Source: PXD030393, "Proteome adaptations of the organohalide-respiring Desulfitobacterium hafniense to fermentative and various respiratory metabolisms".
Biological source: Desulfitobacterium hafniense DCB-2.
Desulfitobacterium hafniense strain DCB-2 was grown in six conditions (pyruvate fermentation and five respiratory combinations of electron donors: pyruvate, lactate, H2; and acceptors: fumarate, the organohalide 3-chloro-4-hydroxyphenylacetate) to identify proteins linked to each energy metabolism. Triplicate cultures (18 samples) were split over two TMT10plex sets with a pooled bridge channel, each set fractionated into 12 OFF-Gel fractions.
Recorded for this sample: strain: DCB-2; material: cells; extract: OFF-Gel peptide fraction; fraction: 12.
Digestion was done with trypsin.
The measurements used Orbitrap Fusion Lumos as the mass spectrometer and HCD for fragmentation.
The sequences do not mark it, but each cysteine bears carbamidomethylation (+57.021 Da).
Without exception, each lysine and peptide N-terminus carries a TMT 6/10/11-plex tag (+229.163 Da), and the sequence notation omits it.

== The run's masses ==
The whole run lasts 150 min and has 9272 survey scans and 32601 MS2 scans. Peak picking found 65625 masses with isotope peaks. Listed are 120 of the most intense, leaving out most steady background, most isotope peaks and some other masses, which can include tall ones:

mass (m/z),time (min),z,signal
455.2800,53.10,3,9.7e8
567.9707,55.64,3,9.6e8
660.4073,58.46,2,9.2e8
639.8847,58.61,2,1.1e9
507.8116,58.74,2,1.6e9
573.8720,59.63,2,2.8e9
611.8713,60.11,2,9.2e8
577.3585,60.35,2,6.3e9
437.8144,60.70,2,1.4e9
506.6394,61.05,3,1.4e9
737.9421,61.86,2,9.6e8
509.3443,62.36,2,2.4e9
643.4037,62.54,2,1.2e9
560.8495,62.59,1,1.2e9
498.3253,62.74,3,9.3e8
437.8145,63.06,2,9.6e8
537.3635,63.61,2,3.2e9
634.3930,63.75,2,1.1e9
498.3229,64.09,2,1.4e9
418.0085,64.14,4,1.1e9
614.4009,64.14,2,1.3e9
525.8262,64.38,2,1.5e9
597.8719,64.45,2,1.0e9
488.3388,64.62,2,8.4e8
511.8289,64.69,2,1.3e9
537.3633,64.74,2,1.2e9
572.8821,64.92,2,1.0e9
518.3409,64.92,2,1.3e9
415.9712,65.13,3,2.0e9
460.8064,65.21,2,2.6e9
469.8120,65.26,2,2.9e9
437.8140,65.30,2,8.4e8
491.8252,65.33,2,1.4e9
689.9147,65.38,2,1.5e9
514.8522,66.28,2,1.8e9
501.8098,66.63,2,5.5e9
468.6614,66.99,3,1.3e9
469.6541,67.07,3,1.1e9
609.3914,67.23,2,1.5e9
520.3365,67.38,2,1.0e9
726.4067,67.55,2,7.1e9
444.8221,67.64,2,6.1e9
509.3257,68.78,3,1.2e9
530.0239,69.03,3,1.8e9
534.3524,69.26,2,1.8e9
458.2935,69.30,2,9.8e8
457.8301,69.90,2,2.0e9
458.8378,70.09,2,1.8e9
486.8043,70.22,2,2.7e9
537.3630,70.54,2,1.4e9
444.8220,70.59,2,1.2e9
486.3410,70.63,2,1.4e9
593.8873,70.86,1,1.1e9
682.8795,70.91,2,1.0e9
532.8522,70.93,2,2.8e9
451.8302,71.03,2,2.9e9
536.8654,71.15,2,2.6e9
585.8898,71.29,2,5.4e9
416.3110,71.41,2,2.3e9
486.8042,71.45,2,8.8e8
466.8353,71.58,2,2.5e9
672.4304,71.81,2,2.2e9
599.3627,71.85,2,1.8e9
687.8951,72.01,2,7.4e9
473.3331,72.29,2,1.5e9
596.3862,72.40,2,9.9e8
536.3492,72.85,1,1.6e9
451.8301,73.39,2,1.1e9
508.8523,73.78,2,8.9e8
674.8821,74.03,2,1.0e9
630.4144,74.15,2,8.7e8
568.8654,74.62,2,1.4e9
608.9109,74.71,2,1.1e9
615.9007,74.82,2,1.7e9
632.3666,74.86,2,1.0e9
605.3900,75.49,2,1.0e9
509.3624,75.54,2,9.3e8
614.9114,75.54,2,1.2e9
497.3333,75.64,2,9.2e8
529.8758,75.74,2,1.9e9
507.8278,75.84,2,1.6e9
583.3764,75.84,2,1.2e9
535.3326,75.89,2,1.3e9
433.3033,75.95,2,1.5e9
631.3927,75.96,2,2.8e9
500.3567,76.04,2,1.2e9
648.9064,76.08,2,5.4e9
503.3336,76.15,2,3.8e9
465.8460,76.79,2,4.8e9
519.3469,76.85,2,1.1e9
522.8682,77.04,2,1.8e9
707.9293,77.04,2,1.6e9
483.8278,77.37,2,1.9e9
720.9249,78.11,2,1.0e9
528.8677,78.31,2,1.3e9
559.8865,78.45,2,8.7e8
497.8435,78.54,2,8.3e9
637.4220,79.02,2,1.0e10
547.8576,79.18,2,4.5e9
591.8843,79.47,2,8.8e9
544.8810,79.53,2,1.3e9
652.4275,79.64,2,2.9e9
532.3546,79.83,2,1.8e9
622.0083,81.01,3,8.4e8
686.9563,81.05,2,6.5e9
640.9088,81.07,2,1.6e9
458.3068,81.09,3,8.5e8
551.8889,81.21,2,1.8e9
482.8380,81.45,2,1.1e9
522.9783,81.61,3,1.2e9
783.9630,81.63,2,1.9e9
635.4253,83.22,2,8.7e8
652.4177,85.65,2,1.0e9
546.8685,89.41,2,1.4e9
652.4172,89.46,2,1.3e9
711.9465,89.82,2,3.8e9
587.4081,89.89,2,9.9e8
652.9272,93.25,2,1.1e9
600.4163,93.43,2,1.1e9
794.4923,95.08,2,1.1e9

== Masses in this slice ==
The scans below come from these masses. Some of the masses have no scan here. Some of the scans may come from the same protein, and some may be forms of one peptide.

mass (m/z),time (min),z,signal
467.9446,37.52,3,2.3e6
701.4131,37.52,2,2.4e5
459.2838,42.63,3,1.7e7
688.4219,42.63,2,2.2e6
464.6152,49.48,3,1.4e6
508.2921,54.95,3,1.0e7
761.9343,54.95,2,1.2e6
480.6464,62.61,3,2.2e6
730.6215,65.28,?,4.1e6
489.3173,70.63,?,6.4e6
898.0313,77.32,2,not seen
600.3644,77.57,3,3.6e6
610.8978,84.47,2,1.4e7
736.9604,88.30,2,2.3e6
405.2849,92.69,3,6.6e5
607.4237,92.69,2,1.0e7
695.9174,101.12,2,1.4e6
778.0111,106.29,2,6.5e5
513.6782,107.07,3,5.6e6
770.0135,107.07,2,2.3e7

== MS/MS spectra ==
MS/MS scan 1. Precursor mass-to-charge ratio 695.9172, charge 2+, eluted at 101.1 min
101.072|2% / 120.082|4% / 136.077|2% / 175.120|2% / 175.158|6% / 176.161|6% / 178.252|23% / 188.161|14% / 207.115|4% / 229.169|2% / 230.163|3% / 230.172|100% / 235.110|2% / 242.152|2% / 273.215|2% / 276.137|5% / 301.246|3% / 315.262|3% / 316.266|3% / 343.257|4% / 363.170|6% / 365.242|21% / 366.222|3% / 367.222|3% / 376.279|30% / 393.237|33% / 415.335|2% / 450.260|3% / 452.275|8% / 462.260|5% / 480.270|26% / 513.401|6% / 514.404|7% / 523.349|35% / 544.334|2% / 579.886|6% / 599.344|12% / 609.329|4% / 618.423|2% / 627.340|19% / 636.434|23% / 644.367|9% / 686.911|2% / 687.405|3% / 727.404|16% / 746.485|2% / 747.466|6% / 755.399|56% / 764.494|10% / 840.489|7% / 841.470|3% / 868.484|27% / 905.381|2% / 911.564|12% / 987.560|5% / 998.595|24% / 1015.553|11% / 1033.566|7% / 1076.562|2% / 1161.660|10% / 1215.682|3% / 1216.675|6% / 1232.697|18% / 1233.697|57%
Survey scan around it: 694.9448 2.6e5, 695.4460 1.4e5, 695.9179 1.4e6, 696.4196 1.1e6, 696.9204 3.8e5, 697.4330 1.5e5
Possible sequences: {"YSFQIFK": "99%"}
Protein: Major facilitator superfamily MFS_1 (Dhaf_0704, B8FVY2)
Labelled peaks: 376.279 = y1, 523.349 = y2, 636.434 = y3, 764.494 = y4, 911.564 = y5, 998.595 = y6, 393.237 = b1, 480.270 = b2, 627.340 = b3, 755.399 = b4, 868.484 = b5, 1015.553 = b6, 618.423 = y3-H2O, 746.485 = y4-H2O, 747.466 = y4-NH3, 462.260 = b2-H2O, 609.329 = b3-H2O, 365.242 = a1, 452.275 = a2, 599.344 = a3, 727.404 = a4, 840.489 = a5, 987.560 = a6, 686.911 = precursor-H2O++, 687.405 = precursor-NH3++, 207.115 = internal SF-CO, 235.110 = internal SF, 242.152 = internal QI, 276.137 = internal FQ, 363.170 = internal SFQ, 101.072 = immonium Q, 120.082 = immonium F, 136.077 = immonium Y, 230.172 = tag ion

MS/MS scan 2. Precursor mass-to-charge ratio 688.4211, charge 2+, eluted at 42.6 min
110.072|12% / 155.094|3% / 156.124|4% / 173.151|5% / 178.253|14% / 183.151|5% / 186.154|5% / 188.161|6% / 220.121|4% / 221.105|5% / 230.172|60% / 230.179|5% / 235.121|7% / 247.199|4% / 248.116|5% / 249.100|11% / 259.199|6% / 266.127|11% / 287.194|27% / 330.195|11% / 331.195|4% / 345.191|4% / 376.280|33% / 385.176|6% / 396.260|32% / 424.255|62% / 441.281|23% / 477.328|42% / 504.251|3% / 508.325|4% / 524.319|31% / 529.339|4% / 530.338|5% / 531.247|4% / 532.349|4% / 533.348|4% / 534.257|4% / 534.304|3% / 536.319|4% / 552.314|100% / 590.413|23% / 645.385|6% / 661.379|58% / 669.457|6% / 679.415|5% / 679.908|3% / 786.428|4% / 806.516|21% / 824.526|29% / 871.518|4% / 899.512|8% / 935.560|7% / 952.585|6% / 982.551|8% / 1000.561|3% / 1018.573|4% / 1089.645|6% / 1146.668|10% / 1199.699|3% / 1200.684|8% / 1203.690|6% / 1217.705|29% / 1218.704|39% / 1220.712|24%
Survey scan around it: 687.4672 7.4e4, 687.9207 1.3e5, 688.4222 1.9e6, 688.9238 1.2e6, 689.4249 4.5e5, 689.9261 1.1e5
Possible sequences: {"GHQHPLTK": "99%"}
Protein: Phenylalanine--tRNA ligase alpha subunit (pheS, B8G0L8)
Labelled peaks: 376.280 = y1, 477.328 = y2, 590.413 = y3, 824.526 = y5, 952.585 = y6, 1089.645 = y7, 287.194 = b1, 424.255 = b2, 552.314 = b3, 345.191 = b4++, 786.428 = b5, 899.512 = b6, 1000.561 = b7, 669.457 = y4-H2O, 806.516 = y5-H2O, 935.560 = y6-NH3, 536.319 = y7-H2O++, 534.304 = b3-H2O, 982.551 = b7-H2O, 259.199 = a1, 396.260 = a2, 524.319 = a3, 871.518 = a6, 679.415 = precursor-H2O++, 679.908 = precursor-NH3++, 235.121 = internal HP, 266.127 = internal HQ, 110.072 = immonium H, 230.172 = tag ion

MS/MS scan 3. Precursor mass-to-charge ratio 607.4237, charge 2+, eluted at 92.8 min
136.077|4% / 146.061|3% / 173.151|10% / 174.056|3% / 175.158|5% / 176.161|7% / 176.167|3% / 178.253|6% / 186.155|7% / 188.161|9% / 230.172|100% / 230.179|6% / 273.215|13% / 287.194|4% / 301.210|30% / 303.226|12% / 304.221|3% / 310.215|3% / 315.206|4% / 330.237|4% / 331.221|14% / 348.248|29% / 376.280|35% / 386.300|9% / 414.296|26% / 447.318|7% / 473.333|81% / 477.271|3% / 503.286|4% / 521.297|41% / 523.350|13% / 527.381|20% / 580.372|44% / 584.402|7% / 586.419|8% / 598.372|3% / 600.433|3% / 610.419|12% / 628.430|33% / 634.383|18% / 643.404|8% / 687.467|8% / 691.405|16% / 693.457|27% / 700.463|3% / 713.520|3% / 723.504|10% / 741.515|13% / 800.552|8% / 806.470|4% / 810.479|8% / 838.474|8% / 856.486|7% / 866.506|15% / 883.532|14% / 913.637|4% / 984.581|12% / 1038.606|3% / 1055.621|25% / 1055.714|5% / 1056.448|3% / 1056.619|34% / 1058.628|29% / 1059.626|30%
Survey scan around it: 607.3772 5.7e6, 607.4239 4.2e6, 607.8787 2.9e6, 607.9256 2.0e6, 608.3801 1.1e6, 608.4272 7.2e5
Possible sequences: {"AILTIPK": "99%"}
Protein: Transcriptional regulator, AbrB family (Dhaf_0322, B8G0X0)
Labelled peaks: 376.280 = y1, 473.333 = y2, 586.419 = y3, 687.467 = y4, 800.552 = y5, 913.637 = y6, 301.210 = b1, 414.296 = b2, 527.381 = b3, 628.430 = b4, 741.515 = b5, 610.419 = b4-H2O, 723.504 = b5-H2O, 273.215 = a1, 386.300 = a2, 600.433 = a4, 713.520 = a5, 230.172 = tag ion

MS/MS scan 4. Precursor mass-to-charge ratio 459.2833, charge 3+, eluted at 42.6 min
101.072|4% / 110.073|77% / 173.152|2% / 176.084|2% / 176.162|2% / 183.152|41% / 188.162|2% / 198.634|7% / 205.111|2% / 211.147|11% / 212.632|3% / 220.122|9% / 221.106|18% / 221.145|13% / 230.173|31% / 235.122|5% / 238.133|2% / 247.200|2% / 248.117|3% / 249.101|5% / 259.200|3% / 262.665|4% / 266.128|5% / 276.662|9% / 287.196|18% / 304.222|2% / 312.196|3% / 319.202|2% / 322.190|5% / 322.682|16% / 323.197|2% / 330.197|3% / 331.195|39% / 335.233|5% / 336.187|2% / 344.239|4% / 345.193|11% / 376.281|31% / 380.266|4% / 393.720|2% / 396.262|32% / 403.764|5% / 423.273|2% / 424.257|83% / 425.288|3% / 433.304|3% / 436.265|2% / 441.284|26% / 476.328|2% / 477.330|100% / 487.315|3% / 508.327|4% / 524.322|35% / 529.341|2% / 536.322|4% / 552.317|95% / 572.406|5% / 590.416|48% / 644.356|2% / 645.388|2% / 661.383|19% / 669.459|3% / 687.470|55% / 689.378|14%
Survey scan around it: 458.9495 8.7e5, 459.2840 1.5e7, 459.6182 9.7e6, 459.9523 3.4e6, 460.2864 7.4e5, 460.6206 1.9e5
The same neutral mass as scan 2, in a different charge state and at about the same time. Shared peaks include that scan's b1, b2, b3, b4++, y1, y2 and y3.
Possible sequences: {"GHQHPLTK": "99%"}
Protein: Phenylalanine--tRNA ligase alpha subunit (pheS, B8G0L8)
Labelled peaks: 376.281 = y1, 477.330 = y2, 590.416 = y3, 687.470 = y4, 344.239 = y4++, 287.196 = b1, 424.257 = b2, 212.632 = b2++, 552.317 = b3, 276.662 = b3++, 689.378 = b4, 345.193 = b4++, 393.720 = b5++, 572.406 = y3-H2O, 669.459 = y4-H2O, 335.233 = y4-H2O++, 403.764 = y5-H2O++, 536.322 = y7-H2O++, 336.187 = b4-H2O++, 259.200 = a1, 396.262 = a2, 524.322 = a3, 661.383 = a4, 183.152 = internal PL-CO, 211.147 = internal PL, 235.122 = internal HP, 238.133 = internal HQ-CO, 266.128 = internal HQ, 312.196 = internal PLT, 101.072 = immonium Q, 110.073 = immonium H, 230.173 = tag ion

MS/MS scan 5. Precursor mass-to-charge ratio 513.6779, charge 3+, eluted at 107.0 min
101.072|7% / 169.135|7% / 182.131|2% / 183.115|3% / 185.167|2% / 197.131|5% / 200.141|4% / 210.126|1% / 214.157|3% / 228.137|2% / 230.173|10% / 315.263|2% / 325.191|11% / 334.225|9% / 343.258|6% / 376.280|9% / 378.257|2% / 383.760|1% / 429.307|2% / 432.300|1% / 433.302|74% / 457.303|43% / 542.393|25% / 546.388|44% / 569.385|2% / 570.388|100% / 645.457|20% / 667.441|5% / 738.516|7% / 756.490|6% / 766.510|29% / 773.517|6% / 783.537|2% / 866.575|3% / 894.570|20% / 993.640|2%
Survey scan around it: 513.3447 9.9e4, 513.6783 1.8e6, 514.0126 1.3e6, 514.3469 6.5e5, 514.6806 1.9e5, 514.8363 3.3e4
Possible sequences: {"LNIPVQVLGK": "99%"}
Protein: Transcriptional regulator, XRE family (Dhaf_0599, B8FV19)
Labelled peaks: 376.280 = y1, 433.302 = y2, 546.388 = y3, 645.457 = y4, 773.517 = y5, 343.258 = b1, 457.303 = b2, 570.388 = b3, 667.441 = b4, 766.510 = b5, 894.570 = b6, 993.640 = b7, 756.490 = y5-NH3, 315.263 = a1, 429.307 = a2, 542.393 = a3, 738.516 = a5, 866.575 = a6, 169.135 = internal PV-CO, 197.131 = internal PV, 200.141 = internal NI-CO, 228.137 = internal NI, 325.191 = internal NIP, 101.072 = immonium Q, 230.173 = tag ion

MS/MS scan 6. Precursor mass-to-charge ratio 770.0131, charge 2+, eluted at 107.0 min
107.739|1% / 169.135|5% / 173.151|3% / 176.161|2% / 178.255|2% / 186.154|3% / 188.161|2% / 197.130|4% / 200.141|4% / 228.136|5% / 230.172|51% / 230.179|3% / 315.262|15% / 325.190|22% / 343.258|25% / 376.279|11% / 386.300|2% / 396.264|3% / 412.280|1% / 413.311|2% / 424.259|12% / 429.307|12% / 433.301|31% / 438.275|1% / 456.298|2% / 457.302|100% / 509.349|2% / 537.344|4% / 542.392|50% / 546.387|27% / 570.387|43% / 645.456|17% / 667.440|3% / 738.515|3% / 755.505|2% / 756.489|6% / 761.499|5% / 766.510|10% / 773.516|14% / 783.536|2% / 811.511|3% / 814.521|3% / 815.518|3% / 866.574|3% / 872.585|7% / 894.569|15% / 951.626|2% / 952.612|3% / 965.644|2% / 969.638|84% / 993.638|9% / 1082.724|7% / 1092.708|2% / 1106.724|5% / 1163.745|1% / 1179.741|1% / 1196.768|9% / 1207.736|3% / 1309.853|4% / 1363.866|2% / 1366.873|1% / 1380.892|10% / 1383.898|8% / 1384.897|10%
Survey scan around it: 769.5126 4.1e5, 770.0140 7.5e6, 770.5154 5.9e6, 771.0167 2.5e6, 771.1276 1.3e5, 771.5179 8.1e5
The same neutral mass as scan 5, in a different charge state and at about the same time. Shared peaks include that scan's b5, b6, b7, y1, y2, y3, y4 and y5.
Possible sequences: {"LNIPVQVLGK": "99%"}
Protein: Transcriptional regulator, XRE family (Dhaf_0599, B8FV19)
Labelled peaks: 376.279 = y1, 433.301 = y2, 546.387 = y3, 645.456 = y4, 773.516 = y5, 872.585 = y6, 969.638 = y7, 1082.724 = y8, 1196.768 = y9, 343.258 = b1, 457.302 = b2, 570.387 = b3, 667.440 = b4, 766.510 = b5, 894.569 = b6, 993.638 = b7, 1106.724 = b8, 1163.745 = b9, 756.489 = y5-NH3, 952.612 = y7-NH3, 1179.741 = y9-NH3, 315.262 = a1, 429.307 = a2, 542.392 = a3, 738.515 = a5, 866.574 = a6, 965.644 = a7, 761.499 = precursor-NH3++, 169.135 = internal PV-CO, 197.130 = internal PV, 200.141 = internal NI-CO, 228.136 = internal NI, 325.190 = internal NIP, 424.259 = internal NIPV, 438.275 = internal IPVQ, 537.344 = internal PVQVL, 230.172 = tag ion

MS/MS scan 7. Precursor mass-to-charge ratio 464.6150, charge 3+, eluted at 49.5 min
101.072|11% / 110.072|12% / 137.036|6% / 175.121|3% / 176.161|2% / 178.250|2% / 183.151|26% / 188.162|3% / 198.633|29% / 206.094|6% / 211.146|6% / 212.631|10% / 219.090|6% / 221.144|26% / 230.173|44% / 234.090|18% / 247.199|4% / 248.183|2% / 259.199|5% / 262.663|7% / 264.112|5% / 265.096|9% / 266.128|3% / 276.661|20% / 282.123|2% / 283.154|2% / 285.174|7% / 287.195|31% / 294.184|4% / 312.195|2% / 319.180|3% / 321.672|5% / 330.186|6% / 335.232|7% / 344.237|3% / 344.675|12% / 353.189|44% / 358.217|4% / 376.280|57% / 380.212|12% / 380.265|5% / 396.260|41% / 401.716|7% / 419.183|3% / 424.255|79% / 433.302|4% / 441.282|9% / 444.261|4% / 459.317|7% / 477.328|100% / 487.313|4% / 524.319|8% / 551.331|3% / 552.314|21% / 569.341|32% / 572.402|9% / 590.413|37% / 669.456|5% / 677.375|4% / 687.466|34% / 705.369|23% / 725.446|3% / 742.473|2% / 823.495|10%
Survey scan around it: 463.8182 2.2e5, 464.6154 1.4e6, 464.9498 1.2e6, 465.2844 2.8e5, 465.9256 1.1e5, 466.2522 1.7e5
Against scan 4, the neutral mass is about 16.00 Da heavier. Shared peaks include scan 4's b2++, b3, b3++, y1, y2, y3, y4 and y4++. Shifted by that mass, divided by the ion's charge: that scan's b4 to 705.369, b4++ to 353.189, b5++ to 401.716.
Possible sequences: {"GHQH[Oxidation]PLTK": "90%"}
Protein: Phenylalanine--tRNA ligase alpha subunit (pheS, B8G0L8)
Labelled peaks: 376.280 = y1, 477.328 = y2, 590.413 = y3, 687.466 = y4, 344.237 = y4++, 287.195 = b1, 424.255 = b2, 212.631 = b2++, 552.314 = b3, 276.661 = b3++, 705.369 = b4, 353.189 = b4++, 401.716 = b5++, 459.317 = y2-H2O, 572.402 = y3-H2O, 669.456 = y4-H2O, 335.232 = y4-H2O++, 823.495 = y5-NH3, 344.675 = b4-NH3++, 259.199 = a1, 396.260 = a2, 524.319 = a3, 677.375 = a4, 183.151 = internal PL-CO, 211.146 = internal PL, 266.128 = internal HQ, 282.123 = internal QH[Oxidation], 294.184 = internal PLT-H2O, 312.195 = internal PLT, 419.183 = internal HQH[Oxidation], 101.072 = immonium Q, 110.072 = immonium H, 230.173 = tag ion

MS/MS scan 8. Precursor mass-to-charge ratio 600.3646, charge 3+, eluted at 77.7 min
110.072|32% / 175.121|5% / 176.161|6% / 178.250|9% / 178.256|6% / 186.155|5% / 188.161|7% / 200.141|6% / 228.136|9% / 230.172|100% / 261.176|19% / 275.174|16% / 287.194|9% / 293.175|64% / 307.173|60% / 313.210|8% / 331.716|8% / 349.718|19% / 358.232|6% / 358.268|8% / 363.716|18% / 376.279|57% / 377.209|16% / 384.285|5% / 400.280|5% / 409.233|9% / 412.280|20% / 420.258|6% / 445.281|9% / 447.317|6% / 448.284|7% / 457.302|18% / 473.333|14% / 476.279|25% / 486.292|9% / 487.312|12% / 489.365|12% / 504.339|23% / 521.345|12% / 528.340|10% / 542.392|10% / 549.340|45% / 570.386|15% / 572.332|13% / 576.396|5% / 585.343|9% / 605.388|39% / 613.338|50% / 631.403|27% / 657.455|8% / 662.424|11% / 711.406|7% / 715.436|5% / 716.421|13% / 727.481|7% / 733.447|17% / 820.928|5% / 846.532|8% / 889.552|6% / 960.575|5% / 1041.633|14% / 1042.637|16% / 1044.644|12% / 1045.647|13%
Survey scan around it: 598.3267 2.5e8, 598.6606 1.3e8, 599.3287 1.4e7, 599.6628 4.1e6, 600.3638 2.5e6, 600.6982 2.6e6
Possible sequences: {"M[Oxidation]VHILNLQTQK": "99%"}
Protein: Secondary thiamine-phosphate synthase enzyme (Dhaf_2595, B8FVB3)
Labelled peaks: 376.279 = y1, 504.339 = y2, 605.388 = y3, 733.447 = y4, 846.532 = y5, 960.575 = y6, 377.209 = b1, 476.279 = b2, 613.338 = b3, 307.173 = b3++, 363.716 = b4++, 420.258 = b5++, 358.268 = y1-H2O, 487.312 = y2-NH3, 715.436 = y4-H2O, 716.421 = y4-NH3, 412.280 = b2-CH4SO, 549.340 = b3-CH4SO, 662.424 = b4-CH4SO, 889.552 = b6-CH4SO, 448.284 = a2, 585.343 = a3, 110.072 = immonium H, 230.172 = tag ion

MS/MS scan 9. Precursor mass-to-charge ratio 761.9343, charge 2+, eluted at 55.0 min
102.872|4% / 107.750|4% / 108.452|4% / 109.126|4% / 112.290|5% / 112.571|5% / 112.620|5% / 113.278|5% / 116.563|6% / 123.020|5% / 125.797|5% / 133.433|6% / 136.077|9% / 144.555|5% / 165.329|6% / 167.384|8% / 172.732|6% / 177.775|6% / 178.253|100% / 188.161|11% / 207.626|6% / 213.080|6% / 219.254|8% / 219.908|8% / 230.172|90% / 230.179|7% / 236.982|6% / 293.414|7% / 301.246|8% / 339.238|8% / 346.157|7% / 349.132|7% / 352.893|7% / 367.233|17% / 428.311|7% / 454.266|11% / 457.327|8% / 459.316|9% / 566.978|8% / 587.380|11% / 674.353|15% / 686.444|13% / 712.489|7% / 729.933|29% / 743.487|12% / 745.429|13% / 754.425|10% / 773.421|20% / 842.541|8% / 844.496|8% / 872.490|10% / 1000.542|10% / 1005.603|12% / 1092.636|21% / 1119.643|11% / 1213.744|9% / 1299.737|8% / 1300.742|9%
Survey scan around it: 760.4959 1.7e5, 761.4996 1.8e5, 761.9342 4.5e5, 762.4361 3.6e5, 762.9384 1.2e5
Possible sequences: {"HSYGVVQM[Oxidation]K": "90%"}
Protein: Transcriptional regulator, AbrB family (Dhaf_0322, B8G0X0)
Labelled peaks: 367.233 = b1, 454.266 = b2, 674.353 = b4, 773.421 = b5, 872.490 = b6, 1000.542 = b7, 459.316 = y2-CH4SO, 587.380 = y3-CH4SO, 686.444 = y4-CH4SO, 842.541 = y6-CH4SO, 1005.603 = y7-CH4SO, 1092.636 = y8-CH4SO, 339.238 = a1, 745.429 = a5, 844.496 = a6, 729.933 = precursor-CH4SO++, 136.077 = immonium Y, 230.172 = tag ion

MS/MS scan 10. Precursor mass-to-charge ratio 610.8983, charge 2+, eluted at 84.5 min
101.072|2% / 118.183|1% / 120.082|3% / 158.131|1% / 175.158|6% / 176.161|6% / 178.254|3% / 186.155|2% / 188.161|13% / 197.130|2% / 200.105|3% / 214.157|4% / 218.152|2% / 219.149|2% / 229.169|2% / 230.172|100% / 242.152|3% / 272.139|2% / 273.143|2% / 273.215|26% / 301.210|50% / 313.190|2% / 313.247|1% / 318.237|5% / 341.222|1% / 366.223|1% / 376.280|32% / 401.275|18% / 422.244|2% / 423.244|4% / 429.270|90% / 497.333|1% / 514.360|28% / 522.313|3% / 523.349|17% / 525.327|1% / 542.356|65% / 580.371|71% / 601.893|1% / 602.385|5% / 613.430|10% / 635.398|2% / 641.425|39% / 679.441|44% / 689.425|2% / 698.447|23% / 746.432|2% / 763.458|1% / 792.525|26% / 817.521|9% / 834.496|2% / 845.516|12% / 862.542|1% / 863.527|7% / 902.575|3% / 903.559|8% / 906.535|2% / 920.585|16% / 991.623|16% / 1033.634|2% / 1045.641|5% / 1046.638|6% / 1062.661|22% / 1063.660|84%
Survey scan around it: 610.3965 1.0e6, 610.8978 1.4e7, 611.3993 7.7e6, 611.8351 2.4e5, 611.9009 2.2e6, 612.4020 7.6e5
Possible sequences: {"AQLVGFK": "99%"}
Protein: Major facilitator superfamily MFS_1 (Dhaf_0704, B8FVY2)
Labelled peaks: 376.280 = y1, 523.349 = y2, 580.371 = y3, 679.441 = y4, 792.525 = y5, 920.585 = y6, 301.210 = b1, 429.270 = b2, 542.356 = b3, 641.425 = b4, 698.447 = b5, 845.516 = b6, 903.559 = y6-NH3, 525.327 = b3-NH3, 273.215 = a1, 401.275 = a2, 514.360 = a3, 613.430 = a4, 817.521 = a6, 601.893 = precursor-H2O++, 602.385 = precursor-NH3++, 214.157 = internal QL-CO, 242.152 = internal QL, 341.222 = internal QLV, 101.072 = immonium Q, 120.082 = immonium F, 230.172 = tag ion

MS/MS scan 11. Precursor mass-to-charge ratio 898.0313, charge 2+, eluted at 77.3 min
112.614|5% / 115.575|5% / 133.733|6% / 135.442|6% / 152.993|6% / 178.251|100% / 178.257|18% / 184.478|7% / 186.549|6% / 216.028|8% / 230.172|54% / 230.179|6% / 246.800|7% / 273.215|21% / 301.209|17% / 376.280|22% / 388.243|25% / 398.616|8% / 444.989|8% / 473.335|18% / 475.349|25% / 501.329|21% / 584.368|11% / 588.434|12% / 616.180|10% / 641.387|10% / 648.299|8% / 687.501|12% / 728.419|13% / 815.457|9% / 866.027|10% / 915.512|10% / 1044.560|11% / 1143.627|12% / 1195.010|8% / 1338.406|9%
Possible sequences: {"ASLM[Oxidation]GSSQTVIVK": "90%"}
Protein: Secondary thiamine-phosphate synthase enzyme (Dhaf_2595, B8FVB3)
Labelled peaks: 376.280 = y1, 475.349 = y2, 588.434 = y3, 687.501 = y4, 301.209 = b1, 388.243 = b2, 501.329 = b3, 584.368 = b4-CH4SO, 641.387 = b5-CH4SO, 728.419 = b6-CH4SO, 815.457 = b7-CH4SO, 1044.560 = b9-CH4SO, 1143.627 = b10-CH4SO, 273.215 = a1, 473.335 = a3, 866.027 = precursor-CH4SO++, 230.172 = tag ion

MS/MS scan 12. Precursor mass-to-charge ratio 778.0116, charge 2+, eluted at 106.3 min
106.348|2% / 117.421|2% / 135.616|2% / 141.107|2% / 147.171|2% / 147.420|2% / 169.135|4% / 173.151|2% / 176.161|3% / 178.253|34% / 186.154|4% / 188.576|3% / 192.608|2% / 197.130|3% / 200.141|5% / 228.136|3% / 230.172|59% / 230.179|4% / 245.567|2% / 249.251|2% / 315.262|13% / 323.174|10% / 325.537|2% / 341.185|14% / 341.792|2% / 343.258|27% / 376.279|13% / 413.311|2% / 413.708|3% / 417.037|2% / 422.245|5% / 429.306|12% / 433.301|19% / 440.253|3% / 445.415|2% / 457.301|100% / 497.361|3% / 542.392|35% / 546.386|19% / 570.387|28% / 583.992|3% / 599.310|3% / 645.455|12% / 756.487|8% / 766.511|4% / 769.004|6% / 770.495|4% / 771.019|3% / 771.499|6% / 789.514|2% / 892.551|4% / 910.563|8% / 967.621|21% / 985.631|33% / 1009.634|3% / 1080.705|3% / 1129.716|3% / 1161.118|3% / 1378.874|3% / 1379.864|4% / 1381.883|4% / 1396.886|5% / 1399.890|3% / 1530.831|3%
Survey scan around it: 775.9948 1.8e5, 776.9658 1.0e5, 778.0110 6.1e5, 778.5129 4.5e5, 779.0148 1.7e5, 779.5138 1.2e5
Possible sequences: no reliable match

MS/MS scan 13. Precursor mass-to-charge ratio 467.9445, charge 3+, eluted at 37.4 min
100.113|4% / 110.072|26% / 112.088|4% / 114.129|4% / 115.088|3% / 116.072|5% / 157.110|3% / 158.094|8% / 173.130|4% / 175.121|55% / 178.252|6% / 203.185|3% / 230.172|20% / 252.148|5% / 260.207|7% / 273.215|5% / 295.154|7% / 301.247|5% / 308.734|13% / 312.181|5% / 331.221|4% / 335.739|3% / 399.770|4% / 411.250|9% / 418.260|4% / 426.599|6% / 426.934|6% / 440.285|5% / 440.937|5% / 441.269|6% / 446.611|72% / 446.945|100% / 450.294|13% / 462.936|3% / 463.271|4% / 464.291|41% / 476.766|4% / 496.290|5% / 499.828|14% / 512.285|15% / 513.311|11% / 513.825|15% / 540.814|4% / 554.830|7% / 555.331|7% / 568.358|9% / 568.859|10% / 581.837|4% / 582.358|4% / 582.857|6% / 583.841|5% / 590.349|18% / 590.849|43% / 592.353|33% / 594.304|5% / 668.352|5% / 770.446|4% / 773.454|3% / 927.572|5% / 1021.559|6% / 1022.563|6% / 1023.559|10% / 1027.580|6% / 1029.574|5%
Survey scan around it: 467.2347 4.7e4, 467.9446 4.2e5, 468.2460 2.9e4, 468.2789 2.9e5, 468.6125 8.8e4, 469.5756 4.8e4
Possible sequences: {"M[Oxidation]KQEVHR": "90%"}
Protein: Phenylalanine--tRNA ligase alpha subunit (pheS, B8G0L8)
Labelled peaks: 175.121 = y1, 312.181 = y2, 411.250 = y3, 668.352 = y5, 513.311 = y6++, 496.290 = b4++, 157.110 = y1-H2O, 158.094 = y1-NH3, 295.154 = y2-NH3, 927.572 = b4-CH4SO, 446.611 = precursor-CH4SO+++, 110.072 = immonium H, 112.088 = immonium R-NH3, 230.172 = tag ion, 446.945 = precursor-CH4SO+++ 13C

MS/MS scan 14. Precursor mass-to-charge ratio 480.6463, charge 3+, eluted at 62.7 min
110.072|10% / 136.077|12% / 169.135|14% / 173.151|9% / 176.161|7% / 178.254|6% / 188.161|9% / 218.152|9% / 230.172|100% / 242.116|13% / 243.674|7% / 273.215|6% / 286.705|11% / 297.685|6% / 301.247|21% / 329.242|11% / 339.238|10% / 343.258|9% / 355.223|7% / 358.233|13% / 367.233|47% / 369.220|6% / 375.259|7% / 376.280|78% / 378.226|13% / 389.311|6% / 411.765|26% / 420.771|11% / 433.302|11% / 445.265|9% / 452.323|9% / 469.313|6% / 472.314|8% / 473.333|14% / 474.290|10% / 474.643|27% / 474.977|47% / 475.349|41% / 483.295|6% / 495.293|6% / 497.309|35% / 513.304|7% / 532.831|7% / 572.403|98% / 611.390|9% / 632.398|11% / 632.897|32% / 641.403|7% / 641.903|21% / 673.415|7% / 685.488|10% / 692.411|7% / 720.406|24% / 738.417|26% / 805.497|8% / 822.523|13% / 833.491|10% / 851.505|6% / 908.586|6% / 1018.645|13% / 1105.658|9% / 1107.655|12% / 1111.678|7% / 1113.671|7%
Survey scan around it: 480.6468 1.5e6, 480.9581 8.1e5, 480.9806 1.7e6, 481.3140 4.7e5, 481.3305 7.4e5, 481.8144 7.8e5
Possible sequences: {"QRP[Oxidation]QLPVK": "70%"}
Protein: Phenylalanine--tRNA ligase alpha subunit (pheS, B8G0L8), if the peptide is right
Labelled peaks: 376.280 = y1, 475.349 = y2, 572.403 = y3, 286.705 = y3++, 685.488 = y4, 358.233 = b1, 378.226 = b4++, 483.295 = b6++, 532.831 = b7++, 497.309 = b2-NH3, 738.417 = b4-NH3, 369.220 = b4-H2O++, 851.505 = b5-NH3, 474.290 = b6-H2O++, 474.643 = precursor-H2O+++, 230.172 = tag ion, 474.977 = precursor-H2O+++ 13C

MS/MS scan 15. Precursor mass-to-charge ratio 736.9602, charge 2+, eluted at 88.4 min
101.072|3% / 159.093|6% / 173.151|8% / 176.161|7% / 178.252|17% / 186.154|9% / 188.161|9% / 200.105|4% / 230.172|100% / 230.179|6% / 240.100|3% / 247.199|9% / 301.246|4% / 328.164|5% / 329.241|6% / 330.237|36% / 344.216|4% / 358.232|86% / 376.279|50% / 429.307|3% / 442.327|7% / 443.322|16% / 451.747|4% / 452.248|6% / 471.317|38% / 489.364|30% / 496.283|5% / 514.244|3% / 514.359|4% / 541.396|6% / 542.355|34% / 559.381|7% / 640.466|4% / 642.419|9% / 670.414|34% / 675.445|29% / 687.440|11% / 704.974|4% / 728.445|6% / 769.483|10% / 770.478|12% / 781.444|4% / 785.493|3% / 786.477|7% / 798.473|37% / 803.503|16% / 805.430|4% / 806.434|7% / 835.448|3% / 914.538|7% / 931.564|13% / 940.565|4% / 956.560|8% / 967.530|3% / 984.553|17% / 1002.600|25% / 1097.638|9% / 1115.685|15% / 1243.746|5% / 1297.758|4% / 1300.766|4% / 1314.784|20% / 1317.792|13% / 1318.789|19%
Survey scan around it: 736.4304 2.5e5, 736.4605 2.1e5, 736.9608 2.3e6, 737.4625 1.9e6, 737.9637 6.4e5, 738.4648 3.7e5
Possible sequences: {"QIAQQWLK": "99%"}
Protein: DUF1836 domain-containing protein (Dhaf_2901, B8FYK1)
Labelled peaks: 376.279 = y1, 489.364 = y2, 675.445 = y3, 803.503 = y4, 931.564 = y5, 1002.600 = y6, 1115.685 = y7, 358.232 = b1, 471.317 = b2, 542.355 = b3, 670.414 = b4, 798.473 = b5, 984.553 = b6, 1097.638 = b7, 785.493 = y4-H2O, 786.477 = y4-NH3, 914.538 = y5-NH3, 781.444 = b5-NH3, 967.530 = b6-NH3, 330.237 = a1, 443.322 = a2, 514.359 = a3, 642.419 = a4, 770.478 = a5, 956.560 = a6, 728.445 = precursor-NH3++, 200.105 = internal AQ, 328.164 = internal AQQ, 514.244 = internal AQQW, 101.072 = immonium Q, 159.093 = immonium W, 230.172 = tag ion

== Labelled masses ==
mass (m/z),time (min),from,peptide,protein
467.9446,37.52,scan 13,M[Oxidation]KQEVHR,pheS
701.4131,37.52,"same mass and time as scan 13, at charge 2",M[Oxidation]KQEVHR,pheS
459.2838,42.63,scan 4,GHQHPLTK,pheS
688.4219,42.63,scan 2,GHQHPLTK,pheS
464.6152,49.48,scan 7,GHQH[Oxidation]PLTK,pheS
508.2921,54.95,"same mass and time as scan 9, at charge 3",HSYGVVQM[Oxidation]K,"Transcriptional regulator, AbrB family (B8G0X0)"
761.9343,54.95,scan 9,HSYGVVQM[Oxidation]K,"Transcriptional regulator, AbrB family (B8G0X0)"
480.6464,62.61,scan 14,QRP[Oxidation]QLPVK (uncertain),"pheS, if the peptide is right"
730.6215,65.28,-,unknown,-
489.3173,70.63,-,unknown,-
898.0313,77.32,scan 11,ASLM[Oxidation]GSSQTVIVK,Secondary thiamine-phosphate synthase enzyme (B8FVB3)
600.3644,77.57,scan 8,M[Oxidation]VHILNLQTQK,Secondary thiamine-phosphate synthase enzyme (B8FVB3)
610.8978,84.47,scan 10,AQLVGFK,Major facilitator superfamily MFS_1 (B8FVY2)
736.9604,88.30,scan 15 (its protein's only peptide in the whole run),QIAQQWLK,DUF1836 domain-containing protein (B8FYK1) (rests on one peptide)
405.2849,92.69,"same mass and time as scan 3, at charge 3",AILTIPK,"Transcriptional regulator, AbrB family (B8G0X0)"
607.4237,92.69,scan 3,AILTIPK,"Transcriptional regulator, AbrB family (B8G0X0)"
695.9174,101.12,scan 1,YSFQIFK,Major facilitator superfamily MFS_1 (B8FVY2)
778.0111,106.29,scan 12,unknown,-
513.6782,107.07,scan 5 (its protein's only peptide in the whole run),LNIPVQVLGK,"Transcriptional regulator, XRE family (B8FV19) (rests on one peptide)"
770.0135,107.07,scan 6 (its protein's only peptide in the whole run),LNIPVQVLGK,"Transcriptional regulator, XRE family (B8FV19) (rests on one peptide)"

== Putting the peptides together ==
- Scans 1 and 10: 2 peptides of Major facilitator superfamily MFS_1 (Dhaf_0704, B8FVY2). These scans cover residues 133-139 and 264-270 of its 394 residues.
- Scans 2, 4, 7 and 13: 2 peptides of Phenylalanine--tRNA ligase alpha subunit (pheS, B8G0L8). These scans cover residues 1-7 and 105-112 of its 340 residues. Scan 14 may belong here too.
- Scans 3 and 9: 2 peptides of Transcriptional regulator, AbrB family (Dhaf_0322, B8G0X0). These scans cover residues 8-16 and 19-25 of its 103 residues.
- Scans 8 and 11: 2 peptides of Secondary thiamine-phosphate synthase enzyme (Dhaf_2595, B8FVB3). These scans cover residues 1-11 and 89-101 of its 132 residues.